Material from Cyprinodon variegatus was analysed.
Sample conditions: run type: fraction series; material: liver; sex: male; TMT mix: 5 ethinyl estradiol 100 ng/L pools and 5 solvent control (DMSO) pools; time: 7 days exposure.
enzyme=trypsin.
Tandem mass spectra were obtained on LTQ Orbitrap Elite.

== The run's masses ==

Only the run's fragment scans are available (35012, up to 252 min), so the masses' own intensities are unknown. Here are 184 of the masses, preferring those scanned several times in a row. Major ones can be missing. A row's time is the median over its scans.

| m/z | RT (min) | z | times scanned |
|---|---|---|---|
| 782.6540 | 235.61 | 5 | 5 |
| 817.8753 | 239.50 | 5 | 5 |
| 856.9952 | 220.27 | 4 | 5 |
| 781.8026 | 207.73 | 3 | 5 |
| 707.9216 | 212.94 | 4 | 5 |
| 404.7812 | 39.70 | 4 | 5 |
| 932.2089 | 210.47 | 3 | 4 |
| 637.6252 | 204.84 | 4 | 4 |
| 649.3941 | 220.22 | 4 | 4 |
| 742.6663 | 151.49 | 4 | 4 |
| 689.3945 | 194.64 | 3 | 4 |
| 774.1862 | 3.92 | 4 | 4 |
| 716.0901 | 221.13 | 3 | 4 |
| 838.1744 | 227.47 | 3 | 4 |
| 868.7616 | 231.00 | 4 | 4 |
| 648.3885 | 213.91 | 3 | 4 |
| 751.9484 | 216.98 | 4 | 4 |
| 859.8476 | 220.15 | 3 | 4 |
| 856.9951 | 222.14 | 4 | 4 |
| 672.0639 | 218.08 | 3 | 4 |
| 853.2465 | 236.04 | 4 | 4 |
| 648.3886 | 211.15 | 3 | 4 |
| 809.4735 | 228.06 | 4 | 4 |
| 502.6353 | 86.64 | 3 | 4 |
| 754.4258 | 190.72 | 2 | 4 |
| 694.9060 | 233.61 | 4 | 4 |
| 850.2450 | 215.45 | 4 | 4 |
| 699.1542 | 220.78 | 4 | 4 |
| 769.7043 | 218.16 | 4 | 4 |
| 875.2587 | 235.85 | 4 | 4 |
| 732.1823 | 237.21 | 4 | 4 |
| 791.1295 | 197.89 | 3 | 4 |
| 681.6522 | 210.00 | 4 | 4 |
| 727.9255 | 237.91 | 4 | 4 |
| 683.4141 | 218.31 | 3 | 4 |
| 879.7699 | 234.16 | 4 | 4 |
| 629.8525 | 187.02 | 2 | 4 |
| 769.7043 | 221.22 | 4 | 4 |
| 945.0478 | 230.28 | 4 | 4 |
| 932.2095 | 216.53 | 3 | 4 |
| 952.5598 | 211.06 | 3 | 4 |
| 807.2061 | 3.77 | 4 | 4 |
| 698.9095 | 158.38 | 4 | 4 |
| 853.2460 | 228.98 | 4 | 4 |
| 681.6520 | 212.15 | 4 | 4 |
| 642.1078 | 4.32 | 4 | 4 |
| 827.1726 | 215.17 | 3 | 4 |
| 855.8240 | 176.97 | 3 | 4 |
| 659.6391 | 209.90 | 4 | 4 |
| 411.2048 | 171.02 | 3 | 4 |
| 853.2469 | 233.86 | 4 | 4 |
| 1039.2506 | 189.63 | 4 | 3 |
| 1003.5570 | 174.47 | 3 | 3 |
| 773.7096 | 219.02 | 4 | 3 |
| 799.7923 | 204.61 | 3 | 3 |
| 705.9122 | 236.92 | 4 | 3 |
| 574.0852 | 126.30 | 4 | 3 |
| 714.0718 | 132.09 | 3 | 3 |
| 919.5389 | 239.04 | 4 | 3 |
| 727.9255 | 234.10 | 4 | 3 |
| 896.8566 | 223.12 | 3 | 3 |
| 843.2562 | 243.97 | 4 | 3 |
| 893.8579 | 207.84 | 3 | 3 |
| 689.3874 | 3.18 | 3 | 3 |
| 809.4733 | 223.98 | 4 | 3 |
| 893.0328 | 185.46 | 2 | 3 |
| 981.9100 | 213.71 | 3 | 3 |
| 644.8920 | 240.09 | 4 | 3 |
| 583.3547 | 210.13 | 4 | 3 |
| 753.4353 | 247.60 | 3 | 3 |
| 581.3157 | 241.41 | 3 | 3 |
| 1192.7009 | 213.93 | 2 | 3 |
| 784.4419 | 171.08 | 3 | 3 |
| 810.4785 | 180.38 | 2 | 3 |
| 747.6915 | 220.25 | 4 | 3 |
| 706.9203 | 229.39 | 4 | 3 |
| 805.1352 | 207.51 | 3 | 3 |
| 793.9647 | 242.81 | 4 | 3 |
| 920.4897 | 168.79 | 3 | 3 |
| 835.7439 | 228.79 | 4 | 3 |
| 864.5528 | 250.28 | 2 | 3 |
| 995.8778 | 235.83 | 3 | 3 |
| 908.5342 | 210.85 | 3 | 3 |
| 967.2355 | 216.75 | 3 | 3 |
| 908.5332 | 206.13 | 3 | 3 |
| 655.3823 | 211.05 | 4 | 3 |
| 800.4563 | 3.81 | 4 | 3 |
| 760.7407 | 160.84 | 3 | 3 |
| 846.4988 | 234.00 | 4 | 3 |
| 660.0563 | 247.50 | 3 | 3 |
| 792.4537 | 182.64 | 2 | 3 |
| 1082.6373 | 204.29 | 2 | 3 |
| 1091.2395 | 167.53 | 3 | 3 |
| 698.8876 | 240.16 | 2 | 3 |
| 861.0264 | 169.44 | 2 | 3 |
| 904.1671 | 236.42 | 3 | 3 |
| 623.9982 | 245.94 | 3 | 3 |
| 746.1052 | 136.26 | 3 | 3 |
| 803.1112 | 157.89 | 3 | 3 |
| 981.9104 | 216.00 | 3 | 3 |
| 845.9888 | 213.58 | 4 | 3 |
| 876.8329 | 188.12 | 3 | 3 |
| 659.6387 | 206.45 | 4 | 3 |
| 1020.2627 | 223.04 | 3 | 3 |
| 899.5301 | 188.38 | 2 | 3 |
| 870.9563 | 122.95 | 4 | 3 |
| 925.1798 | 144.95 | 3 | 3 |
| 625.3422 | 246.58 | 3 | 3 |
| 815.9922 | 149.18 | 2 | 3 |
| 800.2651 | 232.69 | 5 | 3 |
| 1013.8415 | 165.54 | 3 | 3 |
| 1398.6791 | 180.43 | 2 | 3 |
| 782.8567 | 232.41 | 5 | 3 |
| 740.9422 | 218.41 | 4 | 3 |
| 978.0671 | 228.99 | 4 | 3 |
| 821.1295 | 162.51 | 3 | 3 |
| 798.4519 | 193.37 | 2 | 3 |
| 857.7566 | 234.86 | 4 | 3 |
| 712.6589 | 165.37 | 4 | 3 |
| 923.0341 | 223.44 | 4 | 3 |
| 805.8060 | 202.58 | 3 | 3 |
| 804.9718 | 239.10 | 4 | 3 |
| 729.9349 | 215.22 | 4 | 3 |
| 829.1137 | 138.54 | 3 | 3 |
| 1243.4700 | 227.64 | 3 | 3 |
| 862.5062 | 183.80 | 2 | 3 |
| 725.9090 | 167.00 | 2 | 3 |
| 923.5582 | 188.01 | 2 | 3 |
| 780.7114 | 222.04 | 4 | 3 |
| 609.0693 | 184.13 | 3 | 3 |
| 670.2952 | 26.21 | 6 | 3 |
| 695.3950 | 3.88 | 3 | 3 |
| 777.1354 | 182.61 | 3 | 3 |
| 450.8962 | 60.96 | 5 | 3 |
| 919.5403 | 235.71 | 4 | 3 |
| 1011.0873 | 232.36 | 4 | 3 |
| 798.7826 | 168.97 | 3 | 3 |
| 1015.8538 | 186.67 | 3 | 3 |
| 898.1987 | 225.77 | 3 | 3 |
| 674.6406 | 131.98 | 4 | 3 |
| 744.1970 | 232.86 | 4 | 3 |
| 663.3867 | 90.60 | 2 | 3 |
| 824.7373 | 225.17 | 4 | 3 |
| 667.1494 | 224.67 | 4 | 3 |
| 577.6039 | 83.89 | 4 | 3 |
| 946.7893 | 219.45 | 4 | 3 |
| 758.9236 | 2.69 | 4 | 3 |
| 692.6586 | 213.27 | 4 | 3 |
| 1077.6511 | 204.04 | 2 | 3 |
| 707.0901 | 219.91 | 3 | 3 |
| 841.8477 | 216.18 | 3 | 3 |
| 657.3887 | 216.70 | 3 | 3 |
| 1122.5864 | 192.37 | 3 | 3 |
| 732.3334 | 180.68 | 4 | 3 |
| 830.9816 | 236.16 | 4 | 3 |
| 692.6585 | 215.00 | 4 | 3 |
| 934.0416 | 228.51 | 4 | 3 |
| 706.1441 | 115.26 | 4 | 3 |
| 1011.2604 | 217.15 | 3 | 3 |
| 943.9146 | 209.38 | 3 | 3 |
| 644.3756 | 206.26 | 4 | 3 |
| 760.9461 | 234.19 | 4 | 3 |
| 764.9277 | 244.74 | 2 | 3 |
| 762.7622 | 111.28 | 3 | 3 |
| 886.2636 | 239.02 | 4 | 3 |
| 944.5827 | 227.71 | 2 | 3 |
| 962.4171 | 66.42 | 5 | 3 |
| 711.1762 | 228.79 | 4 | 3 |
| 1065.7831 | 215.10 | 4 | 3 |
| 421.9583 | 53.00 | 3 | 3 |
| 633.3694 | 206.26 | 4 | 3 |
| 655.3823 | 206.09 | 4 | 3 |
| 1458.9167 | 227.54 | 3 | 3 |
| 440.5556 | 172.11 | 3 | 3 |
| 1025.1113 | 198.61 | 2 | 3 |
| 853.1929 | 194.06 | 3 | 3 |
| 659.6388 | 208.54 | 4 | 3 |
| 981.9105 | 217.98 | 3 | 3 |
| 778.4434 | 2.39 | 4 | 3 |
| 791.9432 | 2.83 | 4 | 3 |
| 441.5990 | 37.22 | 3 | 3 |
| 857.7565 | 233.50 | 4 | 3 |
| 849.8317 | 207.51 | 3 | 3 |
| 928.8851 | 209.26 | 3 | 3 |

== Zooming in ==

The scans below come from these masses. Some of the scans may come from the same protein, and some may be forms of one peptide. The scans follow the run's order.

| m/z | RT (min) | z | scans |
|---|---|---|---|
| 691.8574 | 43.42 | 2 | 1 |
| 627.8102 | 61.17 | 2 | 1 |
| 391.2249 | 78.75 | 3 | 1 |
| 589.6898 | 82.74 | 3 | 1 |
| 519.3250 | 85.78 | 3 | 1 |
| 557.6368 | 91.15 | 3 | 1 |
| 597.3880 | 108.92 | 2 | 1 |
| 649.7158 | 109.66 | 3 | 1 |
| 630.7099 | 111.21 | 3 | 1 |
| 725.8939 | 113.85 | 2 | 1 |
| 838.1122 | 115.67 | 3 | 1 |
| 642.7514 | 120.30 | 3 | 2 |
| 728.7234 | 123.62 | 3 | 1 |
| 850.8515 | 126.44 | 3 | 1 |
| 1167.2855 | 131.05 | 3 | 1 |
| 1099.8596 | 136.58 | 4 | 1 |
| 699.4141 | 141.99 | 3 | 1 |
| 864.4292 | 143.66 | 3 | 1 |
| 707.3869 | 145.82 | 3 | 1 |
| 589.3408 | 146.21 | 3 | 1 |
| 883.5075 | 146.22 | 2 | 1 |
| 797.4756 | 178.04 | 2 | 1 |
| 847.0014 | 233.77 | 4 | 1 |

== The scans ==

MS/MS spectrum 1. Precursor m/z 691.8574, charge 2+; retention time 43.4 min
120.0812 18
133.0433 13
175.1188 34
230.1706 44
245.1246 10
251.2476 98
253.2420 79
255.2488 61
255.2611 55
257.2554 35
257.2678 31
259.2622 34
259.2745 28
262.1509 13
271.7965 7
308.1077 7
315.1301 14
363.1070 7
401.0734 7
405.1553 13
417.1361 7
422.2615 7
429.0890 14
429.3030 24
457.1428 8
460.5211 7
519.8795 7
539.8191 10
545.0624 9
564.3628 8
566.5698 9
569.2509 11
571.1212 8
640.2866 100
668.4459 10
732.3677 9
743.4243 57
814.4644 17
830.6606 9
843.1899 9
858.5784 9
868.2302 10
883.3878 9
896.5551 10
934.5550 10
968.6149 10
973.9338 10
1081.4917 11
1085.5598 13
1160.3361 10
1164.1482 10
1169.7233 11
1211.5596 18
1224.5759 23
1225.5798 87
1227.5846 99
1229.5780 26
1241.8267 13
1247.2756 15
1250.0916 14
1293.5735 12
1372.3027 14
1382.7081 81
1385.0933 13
Match: K[+229.1629]AAQDAFC[+57.0215]SR
P(correct): 65%
Alternatives: [+229.1629]-KAAQDAFC[+57.0215]SR (20%); another sequence or form (15%)
Same sequence; the site is what is uncertain.
Peak assignments (top candidate): 120.0812 (Imm-F), 133.0433 (Imm-C(cam)), 175.1188 (y(1)), 230.1706 (intact tag), 245.1246 (y(2)-NH3), 262.1509 (y(2)), 315.1301 (internal AQD), 405.1553 (y(3)-NH3), 429.3030 (b(2)), 569.2509 (y(4)), 640.2866 (y(5)), 743.4243 (b(5)), 814.4644 (b(6)), 1382.7081 (precursor)

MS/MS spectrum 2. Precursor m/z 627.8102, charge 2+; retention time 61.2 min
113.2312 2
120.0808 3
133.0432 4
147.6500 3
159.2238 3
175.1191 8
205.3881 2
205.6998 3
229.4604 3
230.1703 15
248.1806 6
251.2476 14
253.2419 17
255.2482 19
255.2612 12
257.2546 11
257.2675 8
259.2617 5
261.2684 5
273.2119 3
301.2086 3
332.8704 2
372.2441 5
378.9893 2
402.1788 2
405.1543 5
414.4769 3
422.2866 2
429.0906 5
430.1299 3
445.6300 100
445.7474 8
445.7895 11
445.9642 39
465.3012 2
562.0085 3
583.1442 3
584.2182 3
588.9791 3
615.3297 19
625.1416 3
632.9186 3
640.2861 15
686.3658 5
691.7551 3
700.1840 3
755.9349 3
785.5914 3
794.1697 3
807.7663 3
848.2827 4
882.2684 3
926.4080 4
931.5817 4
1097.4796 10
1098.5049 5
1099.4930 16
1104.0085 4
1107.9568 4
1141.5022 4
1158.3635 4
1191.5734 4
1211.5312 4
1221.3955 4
Match: [+229.1629]-AAQDAFC[+57.0215]SR
P(correct): 90%
Peak assignments: 120.0808 (Imm-F), 133.0432 (Imm-C(cam)), 175.1191 (y(1)), 230.1703 (intact tag), 273.2119 (a(1)), 301.2086 (b(1)), 372.2441 (b(2)), 405.1543 (y(3)-NH3), 615.3297 (b(4)), 640.2861 (y(5)), 686.3658 (b(5))

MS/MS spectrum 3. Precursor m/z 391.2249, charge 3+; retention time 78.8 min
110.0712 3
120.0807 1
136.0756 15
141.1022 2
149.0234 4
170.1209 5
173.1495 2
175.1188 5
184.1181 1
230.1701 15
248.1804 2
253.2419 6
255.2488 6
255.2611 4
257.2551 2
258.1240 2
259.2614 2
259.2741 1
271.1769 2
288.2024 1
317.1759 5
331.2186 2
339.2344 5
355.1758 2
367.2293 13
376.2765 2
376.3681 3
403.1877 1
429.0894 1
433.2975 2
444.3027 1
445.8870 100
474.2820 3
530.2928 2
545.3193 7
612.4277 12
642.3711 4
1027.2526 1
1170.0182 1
Match: [+229.1629]-HYPAWLR
P(correct): 99%
Peak assignments: 110.0712 (Imm-H), 136.0756 (Imm-Y), 175.1188 (y(1)), 184.1181 (b(1)++), 230.1701 (intact tag), 271.1769 (y(2)-NH3), 288.2024 (y(2)), 339.2344 (a(1)), 355.1758 (internal PAW), 367.2293 (b(1)), 474.2820 (y(3)), 530.2928 (b(2)), 545.3193 (y(4)), 642.3711 (y(5))

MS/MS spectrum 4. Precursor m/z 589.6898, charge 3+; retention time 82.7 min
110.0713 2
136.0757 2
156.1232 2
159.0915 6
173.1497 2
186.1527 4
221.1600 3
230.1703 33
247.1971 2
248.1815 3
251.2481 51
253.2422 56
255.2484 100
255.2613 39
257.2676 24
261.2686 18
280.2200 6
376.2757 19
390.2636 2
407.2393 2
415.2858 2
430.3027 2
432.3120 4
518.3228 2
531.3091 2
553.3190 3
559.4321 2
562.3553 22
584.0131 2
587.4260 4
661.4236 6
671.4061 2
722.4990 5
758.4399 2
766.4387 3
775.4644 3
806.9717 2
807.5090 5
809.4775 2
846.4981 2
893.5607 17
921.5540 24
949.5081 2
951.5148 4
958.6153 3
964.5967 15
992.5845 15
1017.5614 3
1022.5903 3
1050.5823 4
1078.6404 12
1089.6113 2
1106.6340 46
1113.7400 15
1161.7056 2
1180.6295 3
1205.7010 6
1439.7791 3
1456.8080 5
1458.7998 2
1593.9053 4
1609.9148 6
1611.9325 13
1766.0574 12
Match: [+229.1629]-K[+229.1629]YGNANVWK[+229.1629]
P(correct): 99%
Peak assignments: 136.0757 (Imm-Y), 159.0915 (Imm-W), 230.1703 (intact tag), 376.2757 (y(1)), 559.4321 (a(1)), 562.3553 (y(2)), 584.0131 (precursor-NH3+++), 587.4260 (b(1)), 661.4236 (y(3)), 722.4990 (a(2)), 758.4399 (y(4)-NH3), 775.4644 (y(4)), 807.5090 (b(3)), 846.4981 (y(5)), 893.5607 (a(4)), 921.5540 (b(4)), 964.5967 (a(5)), 992.5845 (b(5)), 1017.5614 (y(7)), 1078.6404 (a(6)), 1089.6113 (b(6)-NH3), 1106.6340 (b(6)), 1180.6295 (y(8)), 1205.7010 (b(7))

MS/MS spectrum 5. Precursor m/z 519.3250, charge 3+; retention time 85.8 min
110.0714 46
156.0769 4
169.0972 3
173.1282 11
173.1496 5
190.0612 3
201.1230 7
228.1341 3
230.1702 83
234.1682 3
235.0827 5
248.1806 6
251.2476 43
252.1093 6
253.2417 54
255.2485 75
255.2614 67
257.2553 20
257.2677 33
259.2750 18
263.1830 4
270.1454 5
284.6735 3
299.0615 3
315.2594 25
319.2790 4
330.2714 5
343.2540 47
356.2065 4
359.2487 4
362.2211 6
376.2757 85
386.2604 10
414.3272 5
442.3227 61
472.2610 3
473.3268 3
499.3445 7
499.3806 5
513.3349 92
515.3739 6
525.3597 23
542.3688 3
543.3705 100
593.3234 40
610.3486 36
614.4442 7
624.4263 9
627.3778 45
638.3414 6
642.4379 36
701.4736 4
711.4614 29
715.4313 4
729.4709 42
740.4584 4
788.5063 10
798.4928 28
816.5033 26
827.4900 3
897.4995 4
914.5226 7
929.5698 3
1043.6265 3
Match: [+229.1629]-IVTVSSLNHK[+229.1629]
P(correct): 99%
Peak assignments: 110.0714 (Imm-H), 173.1282 (internal VT-CO), 201.1230 (internal VT), 228.1341 (internal LN), 230.1702 (intact tag), 252.1093 (internal NH), 315.2594 (a(1)), 343.2540 (b(1)), 359.2487 (y(1)-NH3), 362.2211 (y(4)-NH3++), 376.2757 (y(1)), 414.3272 (a(2)), 442.3227 (b(2)), 513.3349 (y(2)), 515.3739 (a(3)), 525.3597 (b(3)-H2O), 543.3705 (b(3)), 610.3486 (y(3)-NH3), 614.4442 (a(4)), 624.4263 (b(4)-H2O), 627.3778 (y(3)), 642.4379 (b(4)), 701.4736 (a(5)), 711.4614 (b(5)-H2O), 729.4709 (b(5)), 740.4584 (y(4)), 788.5063 (a(6)), 798.4928 (b(6)-H2O), 816.5033 (b(6)), 827.4900 (y(5)), 897.4995 (y(6)-NH3), 914.5226 (y(6)), 1043.6265 (b(8))

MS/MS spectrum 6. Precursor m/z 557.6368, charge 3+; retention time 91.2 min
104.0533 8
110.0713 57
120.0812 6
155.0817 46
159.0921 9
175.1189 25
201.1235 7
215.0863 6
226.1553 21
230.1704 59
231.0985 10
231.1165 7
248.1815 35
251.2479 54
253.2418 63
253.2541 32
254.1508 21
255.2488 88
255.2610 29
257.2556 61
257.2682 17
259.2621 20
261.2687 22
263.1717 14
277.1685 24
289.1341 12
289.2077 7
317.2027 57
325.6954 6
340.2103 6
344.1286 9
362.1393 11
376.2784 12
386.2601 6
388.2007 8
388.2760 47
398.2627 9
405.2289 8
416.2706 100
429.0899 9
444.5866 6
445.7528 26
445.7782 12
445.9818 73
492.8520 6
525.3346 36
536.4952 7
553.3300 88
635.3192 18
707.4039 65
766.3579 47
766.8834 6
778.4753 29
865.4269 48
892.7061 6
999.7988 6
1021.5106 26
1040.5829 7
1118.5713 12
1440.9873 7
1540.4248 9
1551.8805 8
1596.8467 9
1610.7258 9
Match: [+229.1629]-SVHPGVVMTEVMR
P(correct): 99%
Peak assignments: 104.0533 (Imm-M), 110.0713 (Imm-H), 155.0817 (internal PG), 175.1189 (y(1)), 230.1704 (intact tag), 231.0985 (internal TE), 231.1165 (internal VM), 254.1508 (internal PGV), 277.1685 (b(3)++), 289.1341 (y(2)-NH3), 289.2077 (a(1)), 317.2027 (b(1)), 325.6954 (b(4)++), 344.1286 (internal MTE-H2O), 362.1393 (internal MTE), 388.2007 (y(3)-NH3), 388.2760 (a(2)), 398.2627 (b(2)-H2O), 405.2289 (y(3)), 416.2706 (b(2)), 525.3346 (a(3)), 553.3300 (b(3)), 635.3192 (y(5)), 707.4039 (b(5)), 766.3579 (y(6)), 865.4269 (y(7)), 1021.5106 (y(9)), 1118.5713 (y(10))

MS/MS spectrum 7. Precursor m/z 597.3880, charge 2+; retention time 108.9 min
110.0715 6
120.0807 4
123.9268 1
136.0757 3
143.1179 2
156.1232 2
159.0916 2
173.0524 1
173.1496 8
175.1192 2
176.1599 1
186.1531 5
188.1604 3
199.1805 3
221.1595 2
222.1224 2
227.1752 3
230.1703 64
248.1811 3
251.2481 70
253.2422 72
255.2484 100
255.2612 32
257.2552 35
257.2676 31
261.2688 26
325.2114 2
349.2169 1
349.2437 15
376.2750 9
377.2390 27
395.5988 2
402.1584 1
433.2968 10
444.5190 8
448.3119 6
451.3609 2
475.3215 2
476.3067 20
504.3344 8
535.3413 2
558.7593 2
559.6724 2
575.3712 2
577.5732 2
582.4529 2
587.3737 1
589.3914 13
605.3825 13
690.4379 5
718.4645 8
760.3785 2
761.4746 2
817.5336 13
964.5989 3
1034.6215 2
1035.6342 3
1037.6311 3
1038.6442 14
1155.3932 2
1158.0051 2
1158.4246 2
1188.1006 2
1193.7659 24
Match: [+229.1629]-FVLTAGK[+229.1629]
P(correct): 99%
Peak assignments: 120.0807 (Imm-F), 230.1703 (intact tag), 349.2437 (a(1)), 376.2750 (y(1)), 377.2390 (b(1)), 433.2968 (y(2)), 448.3119 (a(2)), 476.3067 (b(2)), 504.3344 (y(3)), 587.3737 (y(4)-H2O), 589.3914 (b(3)), 605.3825 (y(4)), 690.4379 (b(4)), 718.4645 (y(5)), 761.4746 (b(5)), 817.5336 (y(6)), 1193.7659 (precursor)

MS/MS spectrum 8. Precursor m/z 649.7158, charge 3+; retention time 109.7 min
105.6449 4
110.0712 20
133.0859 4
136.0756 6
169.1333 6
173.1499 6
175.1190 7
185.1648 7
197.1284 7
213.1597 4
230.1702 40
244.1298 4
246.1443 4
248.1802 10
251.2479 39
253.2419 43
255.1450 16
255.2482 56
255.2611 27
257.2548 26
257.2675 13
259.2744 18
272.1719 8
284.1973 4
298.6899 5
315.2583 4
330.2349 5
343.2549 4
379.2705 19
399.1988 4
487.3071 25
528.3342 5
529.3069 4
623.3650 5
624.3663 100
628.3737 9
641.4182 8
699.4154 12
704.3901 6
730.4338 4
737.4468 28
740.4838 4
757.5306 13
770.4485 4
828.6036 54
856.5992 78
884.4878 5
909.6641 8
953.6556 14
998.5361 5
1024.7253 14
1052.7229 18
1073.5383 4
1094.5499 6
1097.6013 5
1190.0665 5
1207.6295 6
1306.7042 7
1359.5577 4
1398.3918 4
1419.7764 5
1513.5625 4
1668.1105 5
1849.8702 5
Match: [+229.1629]-SLH[+57.0215]ILVNNAAVSGLPR
P(correct): 25%
Alternatives: another sequence or form (75%)
Peak assignments: 110.0712 (Imm-H), 175.1190 (y(1)), 230.1702 (intact tag), 244.1298 (internal VSG), 255.1450 (y(2)-NH3), 272.1719 (y(2)), 399.1988 (internal VNNA), 529.3069 (y(5)), 624.3663 (b(3)), 628.3737 (y(6)), 699.4154 (y(7)), 737.4468 (b(4)), 770.4485 (y(8)), 884.4878 (y(9)), 998.5361 (y(10)), 1097.6013 (y(11))

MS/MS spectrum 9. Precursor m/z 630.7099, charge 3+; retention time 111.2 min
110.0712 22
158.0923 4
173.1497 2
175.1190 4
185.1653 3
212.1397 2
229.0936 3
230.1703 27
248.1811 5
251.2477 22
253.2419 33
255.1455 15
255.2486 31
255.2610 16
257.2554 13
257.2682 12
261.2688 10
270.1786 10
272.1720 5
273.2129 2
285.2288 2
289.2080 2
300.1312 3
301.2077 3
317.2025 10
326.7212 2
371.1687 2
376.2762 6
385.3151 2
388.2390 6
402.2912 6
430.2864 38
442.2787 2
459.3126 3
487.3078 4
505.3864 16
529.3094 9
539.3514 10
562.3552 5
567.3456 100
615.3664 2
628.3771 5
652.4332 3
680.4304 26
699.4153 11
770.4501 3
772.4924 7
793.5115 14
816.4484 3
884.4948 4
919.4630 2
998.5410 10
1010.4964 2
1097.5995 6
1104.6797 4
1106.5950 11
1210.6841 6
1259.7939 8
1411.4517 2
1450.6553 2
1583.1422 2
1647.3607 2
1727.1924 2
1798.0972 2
Match: [+229.1629]-SLHILVNNAAVSGLPR
P(correct): 99%
Peak assignments: 110.0712 (Imm-H), 158.0923 (y(1)-NH3), 175.1190 (y(1)), 229.0936 (internal NN), 230.1703 (intact tag), 255.1455 (y(2)-NH3), 272.1720 (y(2)), 289.2080 (a(1)), 300.1312 (internal NNA), 317.2025 (b(1)), 371.1687 (internal NNAA), 402.2912 (a(2)), 430.2864 (b(2)), 442.2787 (y(4)), 529.3094 (y(5)), 539.3514 (a(3)), 567.3456 (b(3)), 628.3771 (y(6)), 652.4332 (a(4)), 680.4304 (b(4)), 699.4153 (y(7)), 770.4501 (y(8)), 793.5115 (b(5)), 884.4948 (y(9)), 998.5410 (y(10)), 1097.5995 (y(11)), 1210.6841 (y(12))

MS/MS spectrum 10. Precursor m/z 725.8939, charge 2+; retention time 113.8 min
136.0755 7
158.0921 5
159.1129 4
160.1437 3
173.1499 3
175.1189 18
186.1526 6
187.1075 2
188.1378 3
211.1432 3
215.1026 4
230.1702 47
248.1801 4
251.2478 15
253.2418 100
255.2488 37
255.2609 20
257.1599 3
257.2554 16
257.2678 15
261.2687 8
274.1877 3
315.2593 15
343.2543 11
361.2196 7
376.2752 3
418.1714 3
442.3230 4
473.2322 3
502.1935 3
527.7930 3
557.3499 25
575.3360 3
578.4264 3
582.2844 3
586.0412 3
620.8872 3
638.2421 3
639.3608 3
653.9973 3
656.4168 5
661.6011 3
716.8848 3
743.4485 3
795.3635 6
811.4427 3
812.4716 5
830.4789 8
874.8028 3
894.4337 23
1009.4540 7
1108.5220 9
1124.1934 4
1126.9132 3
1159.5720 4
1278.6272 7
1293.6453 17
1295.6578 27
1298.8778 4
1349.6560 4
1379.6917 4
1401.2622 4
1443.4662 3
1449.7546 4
Match: [+229.1629]-IVDVSSMESVR
P(correct): 99%
Peak assignments: 158.0921 (y(1)-NH3), 175.1189 (y(1)), 230.1702 (intact tag), 257.1599 (y(2)-NH3), 274.1877 (y(2)), 315.2593 (a(1)), 343.2543 (b(1)), 361.2196 (y(3)), 442.3230 (b(2)), 473.2322 (y(4)-NH3), 557.3499 (b(3)), 656.4168 (b(4)), 716.8848 (precursor-H2O++), 743.4485 (b(5)), 795.3635 (y(7)), 812.4716 (b(6)-H2O), 830.4789 (b(6)), 894.4337 (y(8)), 1009.4540 (y(9)), 1108.5220 (y(10)), 1159.5720 (b(9)-H2O)

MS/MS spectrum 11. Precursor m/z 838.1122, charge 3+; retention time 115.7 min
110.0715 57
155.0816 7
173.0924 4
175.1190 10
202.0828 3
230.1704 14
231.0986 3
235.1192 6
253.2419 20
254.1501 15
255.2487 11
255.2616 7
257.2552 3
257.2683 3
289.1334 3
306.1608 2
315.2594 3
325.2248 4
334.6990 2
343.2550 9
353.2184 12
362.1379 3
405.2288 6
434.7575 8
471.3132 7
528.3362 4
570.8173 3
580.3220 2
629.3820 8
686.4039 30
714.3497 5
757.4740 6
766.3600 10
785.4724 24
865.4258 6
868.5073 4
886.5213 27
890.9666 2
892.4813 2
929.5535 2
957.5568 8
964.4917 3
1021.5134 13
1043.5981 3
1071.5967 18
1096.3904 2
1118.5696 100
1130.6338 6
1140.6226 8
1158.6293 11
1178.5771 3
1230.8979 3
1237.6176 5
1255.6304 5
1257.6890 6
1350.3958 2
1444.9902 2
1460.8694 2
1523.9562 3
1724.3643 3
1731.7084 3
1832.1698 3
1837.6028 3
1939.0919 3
Relative to scan 6, this peptide measures about 841.43 Da heavier. Shared peaks include that scan's y(1), y(3), y(6), y(7), y(9) and y(10). Moved by the same mass: scan 6's b(1) to 1158.6293 (b(10) here), b(2) to 1257.6890 (b(11) here).
Match: [+229.1629]-LQGTGVTANSVHPGVVMTEVMR
P(correct): 99%
Peak assignments: 110.0715 (Imm-H), 155.0816 (internal PG), 173.0924 (internal TA), 175.1190 (y(1)), 202.0828 (internal NS), 230.1704 (intact tag), 231.0986 (internal TE), 235.1192 (internal HP), 254.1501 (internal PGV), 289.1334 (y(2)-NH3), 306.1608 (y(2)), 315.2594 (a(1)), 343.2550 (b(1)), 353.2184 (internal PGVV), 362.1379 (internal MTE), 405.2288 (y(3)), 471.3132 (b(2)), 528.3362 (b(3)), 629.3820 (b(4)), 686.4039 (b(5)), 757.4740 (a(6)), 766.3600 (y(6)), 785.4724 (b(6)), 865.4258 (y(7)), 868.5073 (b(7)-H2O), 886.5213 (b(7)), 957.5568 (b(8)), 964.4917 (y(8)), 1021.5134 (y(9)), 1043.5981 (a(9)), 1071.5967 (b(9)), 1118.5696 (y(10)), 1130.6338 (a(10)), 1140.6226 (b(10)-H2O), 1158.6293 (b(10)), 1237.6176 (y(11)-H2O), 1255.6304 (y(11)), 1257.6890 (b(11))

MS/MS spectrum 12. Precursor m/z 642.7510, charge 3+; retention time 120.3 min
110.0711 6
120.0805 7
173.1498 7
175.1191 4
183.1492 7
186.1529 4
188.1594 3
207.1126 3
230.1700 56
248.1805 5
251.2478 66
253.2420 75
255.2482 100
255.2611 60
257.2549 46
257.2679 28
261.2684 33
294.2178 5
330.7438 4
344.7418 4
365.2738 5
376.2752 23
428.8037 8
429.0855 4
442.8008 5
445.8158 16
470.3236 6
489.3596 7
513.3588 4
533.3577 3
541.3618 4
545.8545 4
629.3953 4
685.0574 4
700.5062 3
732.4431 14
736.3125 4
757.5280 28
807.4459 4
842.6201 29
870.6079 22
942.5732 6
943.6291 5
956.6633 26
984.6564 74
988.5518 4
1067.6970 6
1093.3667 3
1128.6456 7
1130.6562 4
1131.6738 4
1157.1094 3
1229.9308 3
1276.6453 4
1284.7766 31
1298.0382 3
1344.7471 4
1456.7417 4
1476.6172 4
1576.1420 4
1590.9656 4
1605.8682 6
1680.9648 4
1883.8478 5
Match: [+229.1629]-K[+229.1629]LGLNPLNELK[+229.1629]
P(correct): 99%
Peak assignments: 230.1700 (intact tag), 294.2178 (b(1)++), 376.2752 (y(1)), 489.3596 (y(2)), 541.3618 (b(6)++), 700.5062 (b(2)), 732.4431 (y(4)), 757.5280 (b(3)), 842.6201 (a(4)), 870.6079 (b(4)), 942.5732 (y(6)), 956.6633 (a(5)), 984.6564 (b(5))

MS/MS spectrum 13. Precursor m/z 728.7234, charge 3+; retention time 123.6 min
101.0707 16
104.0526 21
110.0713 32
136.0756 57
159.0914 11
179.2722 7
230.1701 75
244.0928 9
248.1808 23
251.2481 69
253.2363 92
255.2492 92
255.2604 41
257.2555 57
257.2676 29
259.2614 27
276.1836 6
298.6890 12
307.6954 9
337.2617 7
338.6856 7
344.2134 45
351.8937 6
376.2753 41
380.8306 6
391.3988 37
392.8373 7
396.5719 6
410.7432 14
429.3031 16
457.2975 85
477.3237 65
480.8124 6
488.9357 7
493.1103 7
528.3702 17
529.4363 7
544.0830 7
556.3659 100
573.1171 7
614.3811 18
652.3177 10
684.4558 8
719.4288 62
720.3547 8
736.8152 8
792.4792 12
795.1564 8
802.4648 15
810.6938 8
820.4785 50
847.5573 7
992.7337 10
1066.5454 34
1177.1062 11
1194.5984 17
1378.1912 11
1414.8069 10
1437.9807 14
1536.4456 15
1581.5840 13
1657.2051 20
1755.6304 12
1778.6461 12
Match: [+229.1629]-NLVYTMDQVYNHTK[+229.1629]
P(correct): 99%
Peak assignments: 101.0707 (Imm-Q), 104.0526 (Imm-M), 110.0713 (Imm-H), 136.0756 (Imm-Y), 230.1701 (intact tag), 244.0928 (internal DQ), 298.6890 (y(3)-H2O++), 307.6954 (y(3)++), 344.2134 (b(1)), 376.2753 (y(1)), 429.3031 (a(2)), 457.2975 (b(2)), 477.3237 (y(2)), 528.3702 (a(3)), 556.3659 (b(3)), 614.3811 (y(3)), 719.4288 (b(4)), 792.4792 (a(5)), 802.4648 (b(5)-H2O), 820.4785 (b(5)), 1066.5454 (b(7)), 1194.5984 (b(8))

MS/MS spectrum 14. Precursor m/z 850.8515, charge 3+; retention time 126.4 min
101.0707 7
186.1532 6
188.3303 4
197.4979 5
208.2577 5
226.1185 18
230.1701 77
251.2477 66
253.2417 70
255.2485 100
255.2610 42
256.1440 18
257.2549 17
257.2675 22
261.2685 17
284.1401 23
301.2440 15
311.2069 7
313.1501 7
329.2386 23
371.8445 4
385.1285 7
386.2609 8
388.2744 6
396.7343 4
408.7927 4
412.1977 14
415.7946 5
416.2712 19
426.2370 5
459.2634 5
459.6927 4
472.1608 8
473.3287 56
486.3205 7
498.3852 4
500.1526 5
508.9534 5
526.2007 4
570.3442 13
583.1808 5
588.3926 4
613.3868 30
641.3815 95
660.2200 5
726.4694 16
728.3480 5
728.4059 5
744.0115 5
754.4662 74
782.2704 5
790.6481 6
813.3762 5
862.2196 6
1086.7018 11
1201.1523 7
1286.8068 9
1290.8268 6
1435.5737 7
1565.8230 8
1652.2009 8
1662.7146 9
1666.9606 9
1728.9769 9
Match: [+229.1629]-VSPGAIPWQVSLQQK[+229.1629]PK[+229.1629]
P(correct): 99%
Peak assignments: 101.0707 (Imm-Q), 226.1185 (internal PGA), 230.1701 (intact tag), 301.2440 (a(1)), 313.1501 (internal SPGA), 329.2386 (b(1)), 388.2744 (a(2)), 412.1977 (internal PWQ), 415.7946 (y(3)++), 416.2712 (b(2)), 473.3287 (y(2)), 570.3442 (b(4)), 613.3868 (a(5)), 641.3815 (b(5)), 726.4694 (a(6)), 754.4662 (b(6)), 1086.7018 (y(5))

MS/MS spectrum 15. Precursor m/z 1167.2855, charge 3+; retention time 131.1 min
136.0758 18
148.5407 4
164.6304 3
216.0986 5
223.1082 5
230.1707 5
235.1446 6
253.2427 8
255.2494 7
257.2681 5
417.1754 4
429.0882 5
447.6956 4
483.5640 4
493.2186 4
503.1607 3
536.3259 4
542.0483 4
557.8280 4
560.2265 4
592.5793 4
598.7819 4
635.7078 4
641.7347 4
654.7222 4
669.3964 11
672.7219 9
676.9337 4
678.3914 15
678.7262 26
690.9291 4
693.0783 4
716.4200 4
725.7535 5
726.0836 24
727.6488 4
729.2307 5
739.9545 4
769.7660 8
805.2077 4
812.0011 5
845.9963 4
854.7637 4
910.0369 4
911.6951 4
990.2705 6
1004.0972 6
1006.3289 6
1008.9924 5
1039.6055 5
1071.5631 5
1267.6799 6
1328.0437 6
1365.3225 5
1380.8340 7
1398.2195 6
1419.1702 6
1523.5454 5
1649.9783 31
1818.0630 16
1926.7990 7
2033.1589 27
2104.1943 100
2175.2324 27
Match: [+229.1629]-SK[+229.1629]GEYK[+229.1629]PATPASQAAMQSLYTASYVY
P(correct): 50%
Alternatives: another sequence or form (50%)
Peak assignments: 136.0758 (Imm-Y), 216.0986 (internal SQ), 230.1707 (intact tag), 690.9291 (b(6)++), 1380.8340 (b(6)), 1649.9783 (b(9)), 1818.0630 (b(11)), 2033.1589 (b(13)), 2104.1943 (b(14)), 2175.2324 (b(15))

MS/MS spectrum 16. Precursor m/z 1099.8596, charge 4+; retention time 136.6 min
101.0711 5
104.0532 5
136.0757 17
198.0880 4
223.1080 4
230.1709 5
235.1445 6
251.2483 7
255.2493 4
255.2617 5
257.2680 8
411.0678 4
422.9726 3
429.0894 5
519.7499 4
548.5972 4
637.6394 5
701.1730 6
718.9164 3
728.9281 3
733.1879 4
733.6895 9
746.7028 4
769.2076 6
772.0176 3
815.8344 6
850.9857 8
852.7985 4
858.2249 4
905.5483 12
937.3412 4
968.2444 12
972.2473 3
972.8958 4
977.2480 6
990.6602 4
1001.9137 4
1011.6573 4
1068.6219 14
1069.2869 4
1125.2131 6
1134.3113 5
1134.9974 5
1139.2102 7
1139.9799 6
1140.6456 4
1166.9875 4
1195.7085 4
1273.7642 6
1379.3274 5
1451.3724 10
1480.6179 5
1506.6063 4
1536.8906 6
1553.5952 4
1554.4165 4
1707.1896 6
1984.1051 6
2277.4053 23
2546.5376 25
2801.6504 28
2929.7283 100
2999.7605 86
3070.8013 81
Match: unassigned

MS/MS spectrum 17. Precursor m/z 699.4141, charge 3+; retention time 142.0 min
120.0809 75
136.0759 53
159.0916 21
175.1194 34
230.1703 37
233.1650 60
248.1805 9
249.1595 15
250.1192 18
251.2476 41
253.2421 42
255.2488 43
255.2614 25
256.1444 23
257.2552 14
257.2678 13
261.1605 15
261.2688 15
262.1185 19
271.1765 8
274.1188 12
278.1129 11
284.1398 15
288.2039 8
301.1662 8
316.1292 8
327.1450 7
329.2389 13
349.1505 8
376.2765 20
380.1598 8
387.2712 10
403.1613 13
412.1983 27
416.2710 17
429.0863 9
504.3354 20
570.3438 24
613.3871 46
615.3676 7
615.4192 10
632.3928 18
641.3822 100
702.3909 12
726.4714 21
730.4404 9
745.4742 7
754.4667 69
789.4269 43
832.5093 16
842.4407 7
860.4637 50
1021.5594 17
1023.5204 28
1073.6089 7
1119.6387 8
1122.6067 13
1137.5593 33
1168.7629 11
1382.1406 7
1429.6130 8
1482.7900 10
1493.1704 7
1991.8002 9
Relative to scan 14, this peptide measures about 454.31 Da lighter. Shared peaks include scan 14's b(1), b(2), b(4), b(5) and b(6). Moved by the same mass: scan 14's y(5) to 632.3928 (y(3) here).
Match: [+229.1629]-VSPGAIPWQVSLQQK[+229.1629]
P(correct): 99%
Peak assignments: 159.0916 (Imm-W), 230.1703 (intact tag), 329.2389 (b(1)), 376.2765 (y(1)), 412.1983 (internal PWQ), 416.2710 (b(2)), 504.3354 (y(2)), 570.3438 (b(4)), 613.3871 (a(5)), 615.3676 (y(3)-NH3), 632.3928 (y(3)), 641.3822 (b(5)), 726.4714 (a(6)), 745.4742 (y(4)), 754.4667 (b(6)), 832.5093 (y(5))

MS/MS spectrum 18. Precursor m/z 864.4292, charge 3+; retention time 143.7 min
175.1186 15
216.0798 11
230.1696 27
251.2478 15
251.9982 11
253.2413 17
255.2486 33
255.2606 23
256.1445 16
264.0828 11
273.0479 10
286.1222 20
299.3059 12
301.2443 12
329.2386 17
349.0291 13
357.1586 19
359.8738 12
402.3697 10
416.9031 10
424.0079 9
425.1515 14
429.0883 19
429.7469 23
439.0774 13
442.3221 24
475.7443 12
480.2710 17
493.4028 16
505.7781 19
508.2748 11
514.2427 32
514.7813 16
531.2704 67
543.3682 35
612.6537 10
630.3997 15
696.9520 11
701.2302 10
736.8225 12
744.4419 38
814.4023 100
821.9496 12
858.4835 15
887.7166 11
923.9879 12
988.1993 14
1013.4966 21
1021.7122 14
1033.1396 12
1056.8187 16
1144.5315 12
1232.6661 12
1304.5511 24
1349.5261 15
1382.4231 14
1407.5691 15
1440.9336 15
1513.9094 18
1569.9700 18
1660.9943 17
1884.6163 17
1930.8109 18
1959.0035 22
Match: [+229.1629]-VLTSNNTSGALC[+57.0215]MAQPWPGMAR
P(correct): 99%
Peak assignments: 175.1186 (y(1)), 230.1696 (intact tag), 286.1222 (internal PGM), 301.2443 (a(1)), 329.2386 (b(1)), 357.1586 (internal PGMA), 442.3221 (b(2)), 514.2427 (y(5)-NH3), 531.2704 (y(5)), 543.3682 (b(3)), 630.3997 (b(4)), 744.4419 (b(5)), 814.4023 (y(7)), 858.4835 (b(6)), 1013.4966 (y(9)), 1144.5315 (y(10)), 1304.5511 (y(11))

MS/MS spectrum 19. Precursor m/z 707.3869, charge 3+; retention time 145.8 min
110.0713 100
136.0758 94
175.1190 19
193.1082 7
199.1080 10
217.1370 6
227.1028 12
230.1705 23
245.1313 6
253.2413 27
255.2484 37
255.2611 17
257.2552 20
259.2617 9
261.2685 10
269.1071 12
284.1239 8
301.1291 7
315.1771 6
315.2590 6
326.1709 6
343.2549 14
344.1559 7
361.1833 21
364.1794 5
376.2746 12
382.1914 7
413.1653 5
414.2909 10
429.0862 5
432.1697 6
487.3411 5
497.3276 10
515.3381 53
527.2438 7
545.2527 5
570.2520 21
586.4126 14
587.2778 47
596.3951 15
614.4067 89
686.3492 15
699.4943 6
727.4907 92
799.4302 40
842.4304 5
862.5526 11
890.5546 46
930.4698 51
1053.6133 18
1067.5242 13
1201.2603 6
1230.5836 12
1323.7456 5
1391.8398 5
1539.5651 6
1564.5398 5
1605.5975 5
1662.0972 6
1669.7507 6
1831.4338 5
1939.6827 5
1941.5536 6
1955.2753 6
Match: [+229.1629]-IATVLYYHMLVPEGER
P(correct): 75%
Alternatives: another sequence or form (25%)
Peak assignments: 110.0713 (Imm-H), 136.0758 (Imm-Y), 175.1190 (y(1)), 199.1080 (internal PE-CO), 217.1370 (internal ML-CO), 227.1028 (internal PE), 230.1705 (intact tag), 245.1313 (internal ML), 269.1071 (internal HM), 284.1239 (internal PEG), 301.1291 (internal YH), 315.2590 (a(1)), 326.1709 (internal VPE), 343.2549 (b(1)), 344.1559 (y(3)-NH3), 361.1833 (y(3)), 382.1914 (internal HML), 413.1653 (internal PEGE), 414.2909 (b(2)), 432.1697 (internal YHM), 487.3411 (a(3)), 497.3276 (b(3)-H2O), 515.3381 (b(3)), 545.2527 (internal YHML), 570.2520 (y(5)-NH3), 586.4126 (a(4)), 587.2778 (y(5)), 596.3951 (b(4)-H2O), 614.4067 (b(4)), 686.3492 (y(6)), 699.4943 (a(5)), 727.4907 (b(5)), 799.4302 (y(7)), 890.5546 (b(6)), 930.4698 (y(8)), 1053.6133 (b(7)), 1067.5242 (y(9)), 1230.5836 (y(10))

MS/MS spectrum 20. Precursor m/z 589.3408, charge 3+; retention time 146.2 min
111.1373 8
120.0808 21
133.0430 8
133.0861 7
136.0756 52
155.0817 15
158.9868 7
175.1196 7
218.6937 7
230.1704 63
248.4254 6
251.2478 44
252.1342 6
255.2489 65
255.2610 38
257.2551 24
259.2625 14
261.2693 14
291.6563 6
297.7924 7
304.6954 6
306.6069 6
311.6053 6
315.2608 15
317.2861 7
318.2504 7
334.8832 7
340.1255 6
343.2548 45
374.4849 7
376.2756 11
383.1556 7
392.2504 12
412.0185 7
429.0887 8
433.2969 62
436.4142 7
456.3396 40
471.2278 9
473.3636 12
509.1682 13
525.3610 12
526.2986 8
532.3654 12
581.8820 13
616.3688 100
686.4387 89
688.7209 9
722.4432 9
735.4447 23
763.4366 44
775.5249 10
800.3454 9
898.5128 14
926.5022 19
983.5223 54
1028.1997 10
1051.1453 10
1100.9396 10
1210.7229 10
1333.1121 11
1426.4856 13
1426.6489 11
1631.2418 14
Match: [+229.1629]-ILC[+57.0215]FYGPPGVGK[+229.1629]
P(correct): 99%
Peak assignments: 120.0808 (Imm-F), 133.0430 (Imm-C(cam)), 136.0756 (Imm-Y), 155.0817 (internal GP), 230.1704 (intact tag), 252.1342 (internal GPP), 315.2608 (a(1)), 343.2548 (b(1)), 376.2756 (y(1)), 392.2504 (y(6)++), 433.2969 (y(2)), 456.3396 (b(2)), 532.3654 (y(3)), 616.3688 (b(3)), 686.4387 (y(5)), 735.4447 (a(4)), 763.4366 (b(4)), 926.5022 (b(5)), 983.5223 (b(6))

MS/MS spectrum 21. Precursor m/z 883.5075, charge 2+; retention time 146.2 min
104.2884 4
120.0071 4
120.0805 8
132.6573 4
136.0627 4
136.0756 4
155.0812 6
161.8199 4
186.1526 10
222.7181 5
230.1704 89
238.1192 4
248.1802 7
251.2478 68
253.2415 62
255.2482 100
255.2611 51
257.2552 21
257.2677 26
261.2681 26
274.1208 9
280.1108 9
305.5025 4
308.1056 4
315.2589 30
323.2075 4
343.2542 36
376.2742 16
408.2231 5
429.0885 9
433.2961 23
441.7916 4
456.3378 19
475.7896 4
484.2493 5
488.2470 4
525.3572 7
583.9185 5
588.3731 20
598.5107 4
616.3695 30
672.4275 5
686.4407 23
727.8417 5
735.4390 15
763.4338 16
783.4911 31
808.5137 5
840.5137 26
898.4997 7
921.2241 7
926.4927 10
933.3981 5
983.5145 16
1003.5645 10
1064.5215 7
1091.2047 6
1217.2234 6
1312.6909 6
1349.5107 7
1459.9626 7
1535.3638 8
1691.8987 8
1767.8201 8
Same neutral mass as scan 20, at another charge and at about the same time. Recurring here: that scan's b(2), b(3), b(4), b(5), b(6), y(1), y(2) and y(5).
Match: [+229.1629]-ILC[+57.0215]FYGPPGVGK[+229.1629]
P(correct): 99%
Peak assignments: 120.0805 (Imm-F), 136.0756 (Imm-Y), 230.1704 (intact tag), 315.2589 (a(1)), 343.2542 (b(1)), 376.2742 (y(1)), 408.2231 (internal PPGVG), 433.2961 (y(2)), 456.3378 (b(2)), 588.3731 (a(3)), 616.3695 (b(3)), 686.4407 (y(5)), 735.4390 (a(4)), 763.4338 (b(4)), 783.4911 (y(6)), 840.5137 (y(7)), 898.4997 (a(5)), 926.4927 (b(5)), 983.5145 (b(6)), 1003.5645 (y(8))

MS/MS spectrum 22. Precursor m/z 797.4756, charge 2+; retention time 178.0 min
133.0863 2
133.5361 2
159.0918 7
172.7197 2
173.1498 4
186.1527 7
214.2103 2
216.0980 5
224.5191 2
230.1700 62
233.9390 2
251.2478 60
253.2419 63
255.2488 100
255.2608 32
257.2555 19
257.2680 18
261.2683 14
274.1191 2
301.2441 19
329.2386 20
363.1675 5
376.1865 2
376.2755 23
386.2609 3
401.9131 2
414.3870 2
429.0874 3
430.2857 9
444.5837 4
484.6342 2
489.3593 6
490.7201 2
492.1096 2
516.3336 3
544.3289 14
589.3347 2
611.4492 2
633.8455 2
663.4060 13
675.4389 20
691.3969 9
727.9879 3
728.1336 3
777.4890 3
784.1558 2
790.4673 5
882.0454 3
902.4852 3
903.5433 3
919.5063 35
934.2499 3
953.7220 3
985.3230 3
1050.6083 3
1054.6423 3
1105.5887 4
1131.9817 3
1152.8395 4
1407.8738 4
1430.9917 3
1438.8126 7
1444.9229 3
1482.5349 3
Match: [+229.1629]-VTNFLDWIK[+229.1629]
P(correct): 99%
Peak assignments: 159.0918 (Imm-W), 230.1700 (intact tag), 301.2441 (a(1)), 329.2386 (b(1)), 363.1675 (internal TNF), 376.1865 (internal FLD), 376.2755 (y(1)), 430.2857 (b(2)), 489.3593 (y(2)), 516.3336 (a(3)), 544.3289 (b(3)), 663.4060 (a(4)), 675.4389 (y(3)), 691.3969 (b(4)), 790.4673 (y(4)), 902.4852 (b(6)-NH3), 903.5433 (y(5)), 919.5063 (b(6)), 1050.6083 (y(6)), 1105.5887 (b(7))

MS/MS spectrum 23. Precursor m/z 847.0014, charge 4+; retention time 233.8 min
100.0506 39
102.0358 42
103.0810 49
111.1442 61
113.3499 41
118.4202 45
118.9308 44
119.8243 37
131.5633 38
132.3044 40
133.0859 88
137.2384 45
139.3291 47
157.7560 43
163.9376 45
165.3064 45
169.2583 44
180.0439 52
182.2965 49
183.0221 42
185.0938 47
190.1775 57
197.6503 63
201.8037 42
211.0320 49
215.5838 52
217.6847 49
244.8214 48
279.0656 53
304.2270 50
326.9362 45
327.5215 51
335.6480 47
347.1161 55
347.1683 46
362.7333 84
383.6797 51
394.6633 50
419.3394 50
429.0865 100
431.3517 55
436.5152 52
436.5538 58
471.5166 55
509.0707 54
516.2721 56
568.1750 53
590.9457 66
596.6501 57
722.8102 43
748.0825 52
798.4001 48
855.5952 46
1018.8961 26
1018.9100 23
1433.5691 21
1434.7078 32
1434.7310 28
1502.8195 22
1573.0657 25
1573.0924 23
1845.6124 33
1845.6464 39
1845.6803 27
Match: unidentified

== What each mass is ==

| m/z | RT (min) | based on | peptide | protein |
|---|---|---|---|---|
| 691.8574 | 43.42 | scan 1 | K[+229.1629]AAQDAFC[+57.0215]SR (site uncertain) | Fructose-bisphosphate aldolase (A0A3Q2GRH8) |
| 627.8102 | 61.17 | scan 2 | [+229.1629]-AAQDAFC[+57.0215]SR | Fructose-bisphosphate aldolase (A0A3Q2GRH8) |
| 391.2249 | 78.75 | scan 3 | [+229.1629]-HYPAWLR | Zgc:64106 (A0A3Q2EBU8) |
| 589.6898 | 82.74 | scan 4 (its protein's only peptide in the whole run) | [+229.1629]-K[+229.1629]YGNANVWK[+229.1629] | Serine/threonine-protein phosphatase (A0A3Q2EKY0) (rests on one peptide) |
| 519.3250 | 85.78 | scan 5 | [+229.1629]-IVTVSSLNHK[+229.1629] | Zgc:64106 (A0A3Q2EBU8) |
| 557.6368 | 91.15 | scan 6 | [+229.1629]-SVHPGVVMTEVMR | Zgc:64106 (A0A3Q2EBU8) |
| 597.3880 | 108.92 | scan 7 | [+229.1629]-FVLTAGK[+229.1629] | Calreticulin (A0A3Q2DK11) |
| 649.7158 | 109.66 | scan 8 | [+229.1629]-SLH[+57.0215]ILVNNAAVSGLPR (only a guess) | Zgc:64106 (A0A3Q2EBU8), if the peptide is right |
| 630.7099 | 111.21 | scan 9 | [+229.1629]-SLHILVNNAAVSGLPR | Zgc:64106 (A0A3Q2EBU8) |
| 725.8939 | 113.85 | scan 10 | [+229.1629]-IVDVSSMESVR | Zgc:64106 (A0A3Q2EBU8) |
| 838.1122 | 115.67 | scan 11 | [+229.1629]-LQGTGVTANSVHPGVVMTEVMR | Zgc:64106 (A0A3Q2EBU8) |
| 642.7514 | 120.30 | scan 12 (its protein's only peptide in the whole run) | [+229.1629]-K[+229.1629]LGLNPLNELK[+229.1629] | Tpd52 like 2b (A0A3Q2EH74) (rests on one peptide) |
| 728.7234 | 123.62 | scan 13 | [+229.1629]-NLVYTMDQVYNHTK[+229.1629] | Zgc:64106 (A0A3Q2EBU8) |
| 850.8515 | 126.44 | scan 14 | [+229.1629]-VSPGAIPWQVSLQQK[+229.1629]PK[+229.1629] | trypsin (A0A3Q2EB49) |
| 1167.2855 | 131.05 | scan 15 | [+229.1629]-SK[+229.1629]GEYK[+229.1629]PATPASQAAMQSLYTASYVY (uncertain) | Fructose-bisphosphate aldolase (A0A3Q2GRH8), if the peptide is right |
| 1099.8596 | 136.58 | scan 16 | unlabelled | - |
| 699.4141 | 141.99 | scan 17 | [+229.1629]-VSPGAIPWQVSLQQK[+229.1629] | trypsin (A0A3Q2EB49) |
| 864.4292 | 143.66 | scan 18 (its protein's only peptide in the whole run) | [+229.1629]-VLTSNNTSGALC[+57.0215]MAQPWPGMAR | Acetyl-coenzyme A synthetase (A0A3Q2DJ79) (rests on one peptide) |
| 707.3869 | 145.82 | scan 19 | [+229.1629]-IATVLYYHMLVPEGER (uncertain) | - |
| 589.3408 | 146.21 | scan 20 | [+229.1629]-ILC[+57.0215]FYGPPGVGK[+229.1629] | LONP1 |
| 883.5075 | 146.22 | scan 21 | [+229.1629]-ILC[+57.0215]FYGPPGVGK[+229.1629] | LONP1 |
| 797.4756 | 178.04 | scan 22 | [+229.1629]-VTNFLDWIK[+229.1629] | trypsin (A0A3Q2EB49) |
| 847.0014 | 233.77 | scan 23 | unlabelled | - |

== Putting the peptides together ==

- Scans 1 and 2: 2 peptides of Fructose-bisphosphate aldolase (A0A3Q2GRH8). These scans cover residues 322-331 of its 364 residues. Scan 15 may belong here too.
- Scans 3, 5, 6, 9, 10, 11 and 13: 7 peptides of Zgc:64106 (A0A3Q2EBU8). These scans cover residues 99-109, 121-136, 173-182, 195-208 and 222-250 of its 321 residues. Scan 8 may belong here too.
- Scans 14, 17 and 22: 3 peptides of trypsin (A0A3Q2EB49). These scans cover residues 404-420 and 627-635 of its 642 residues.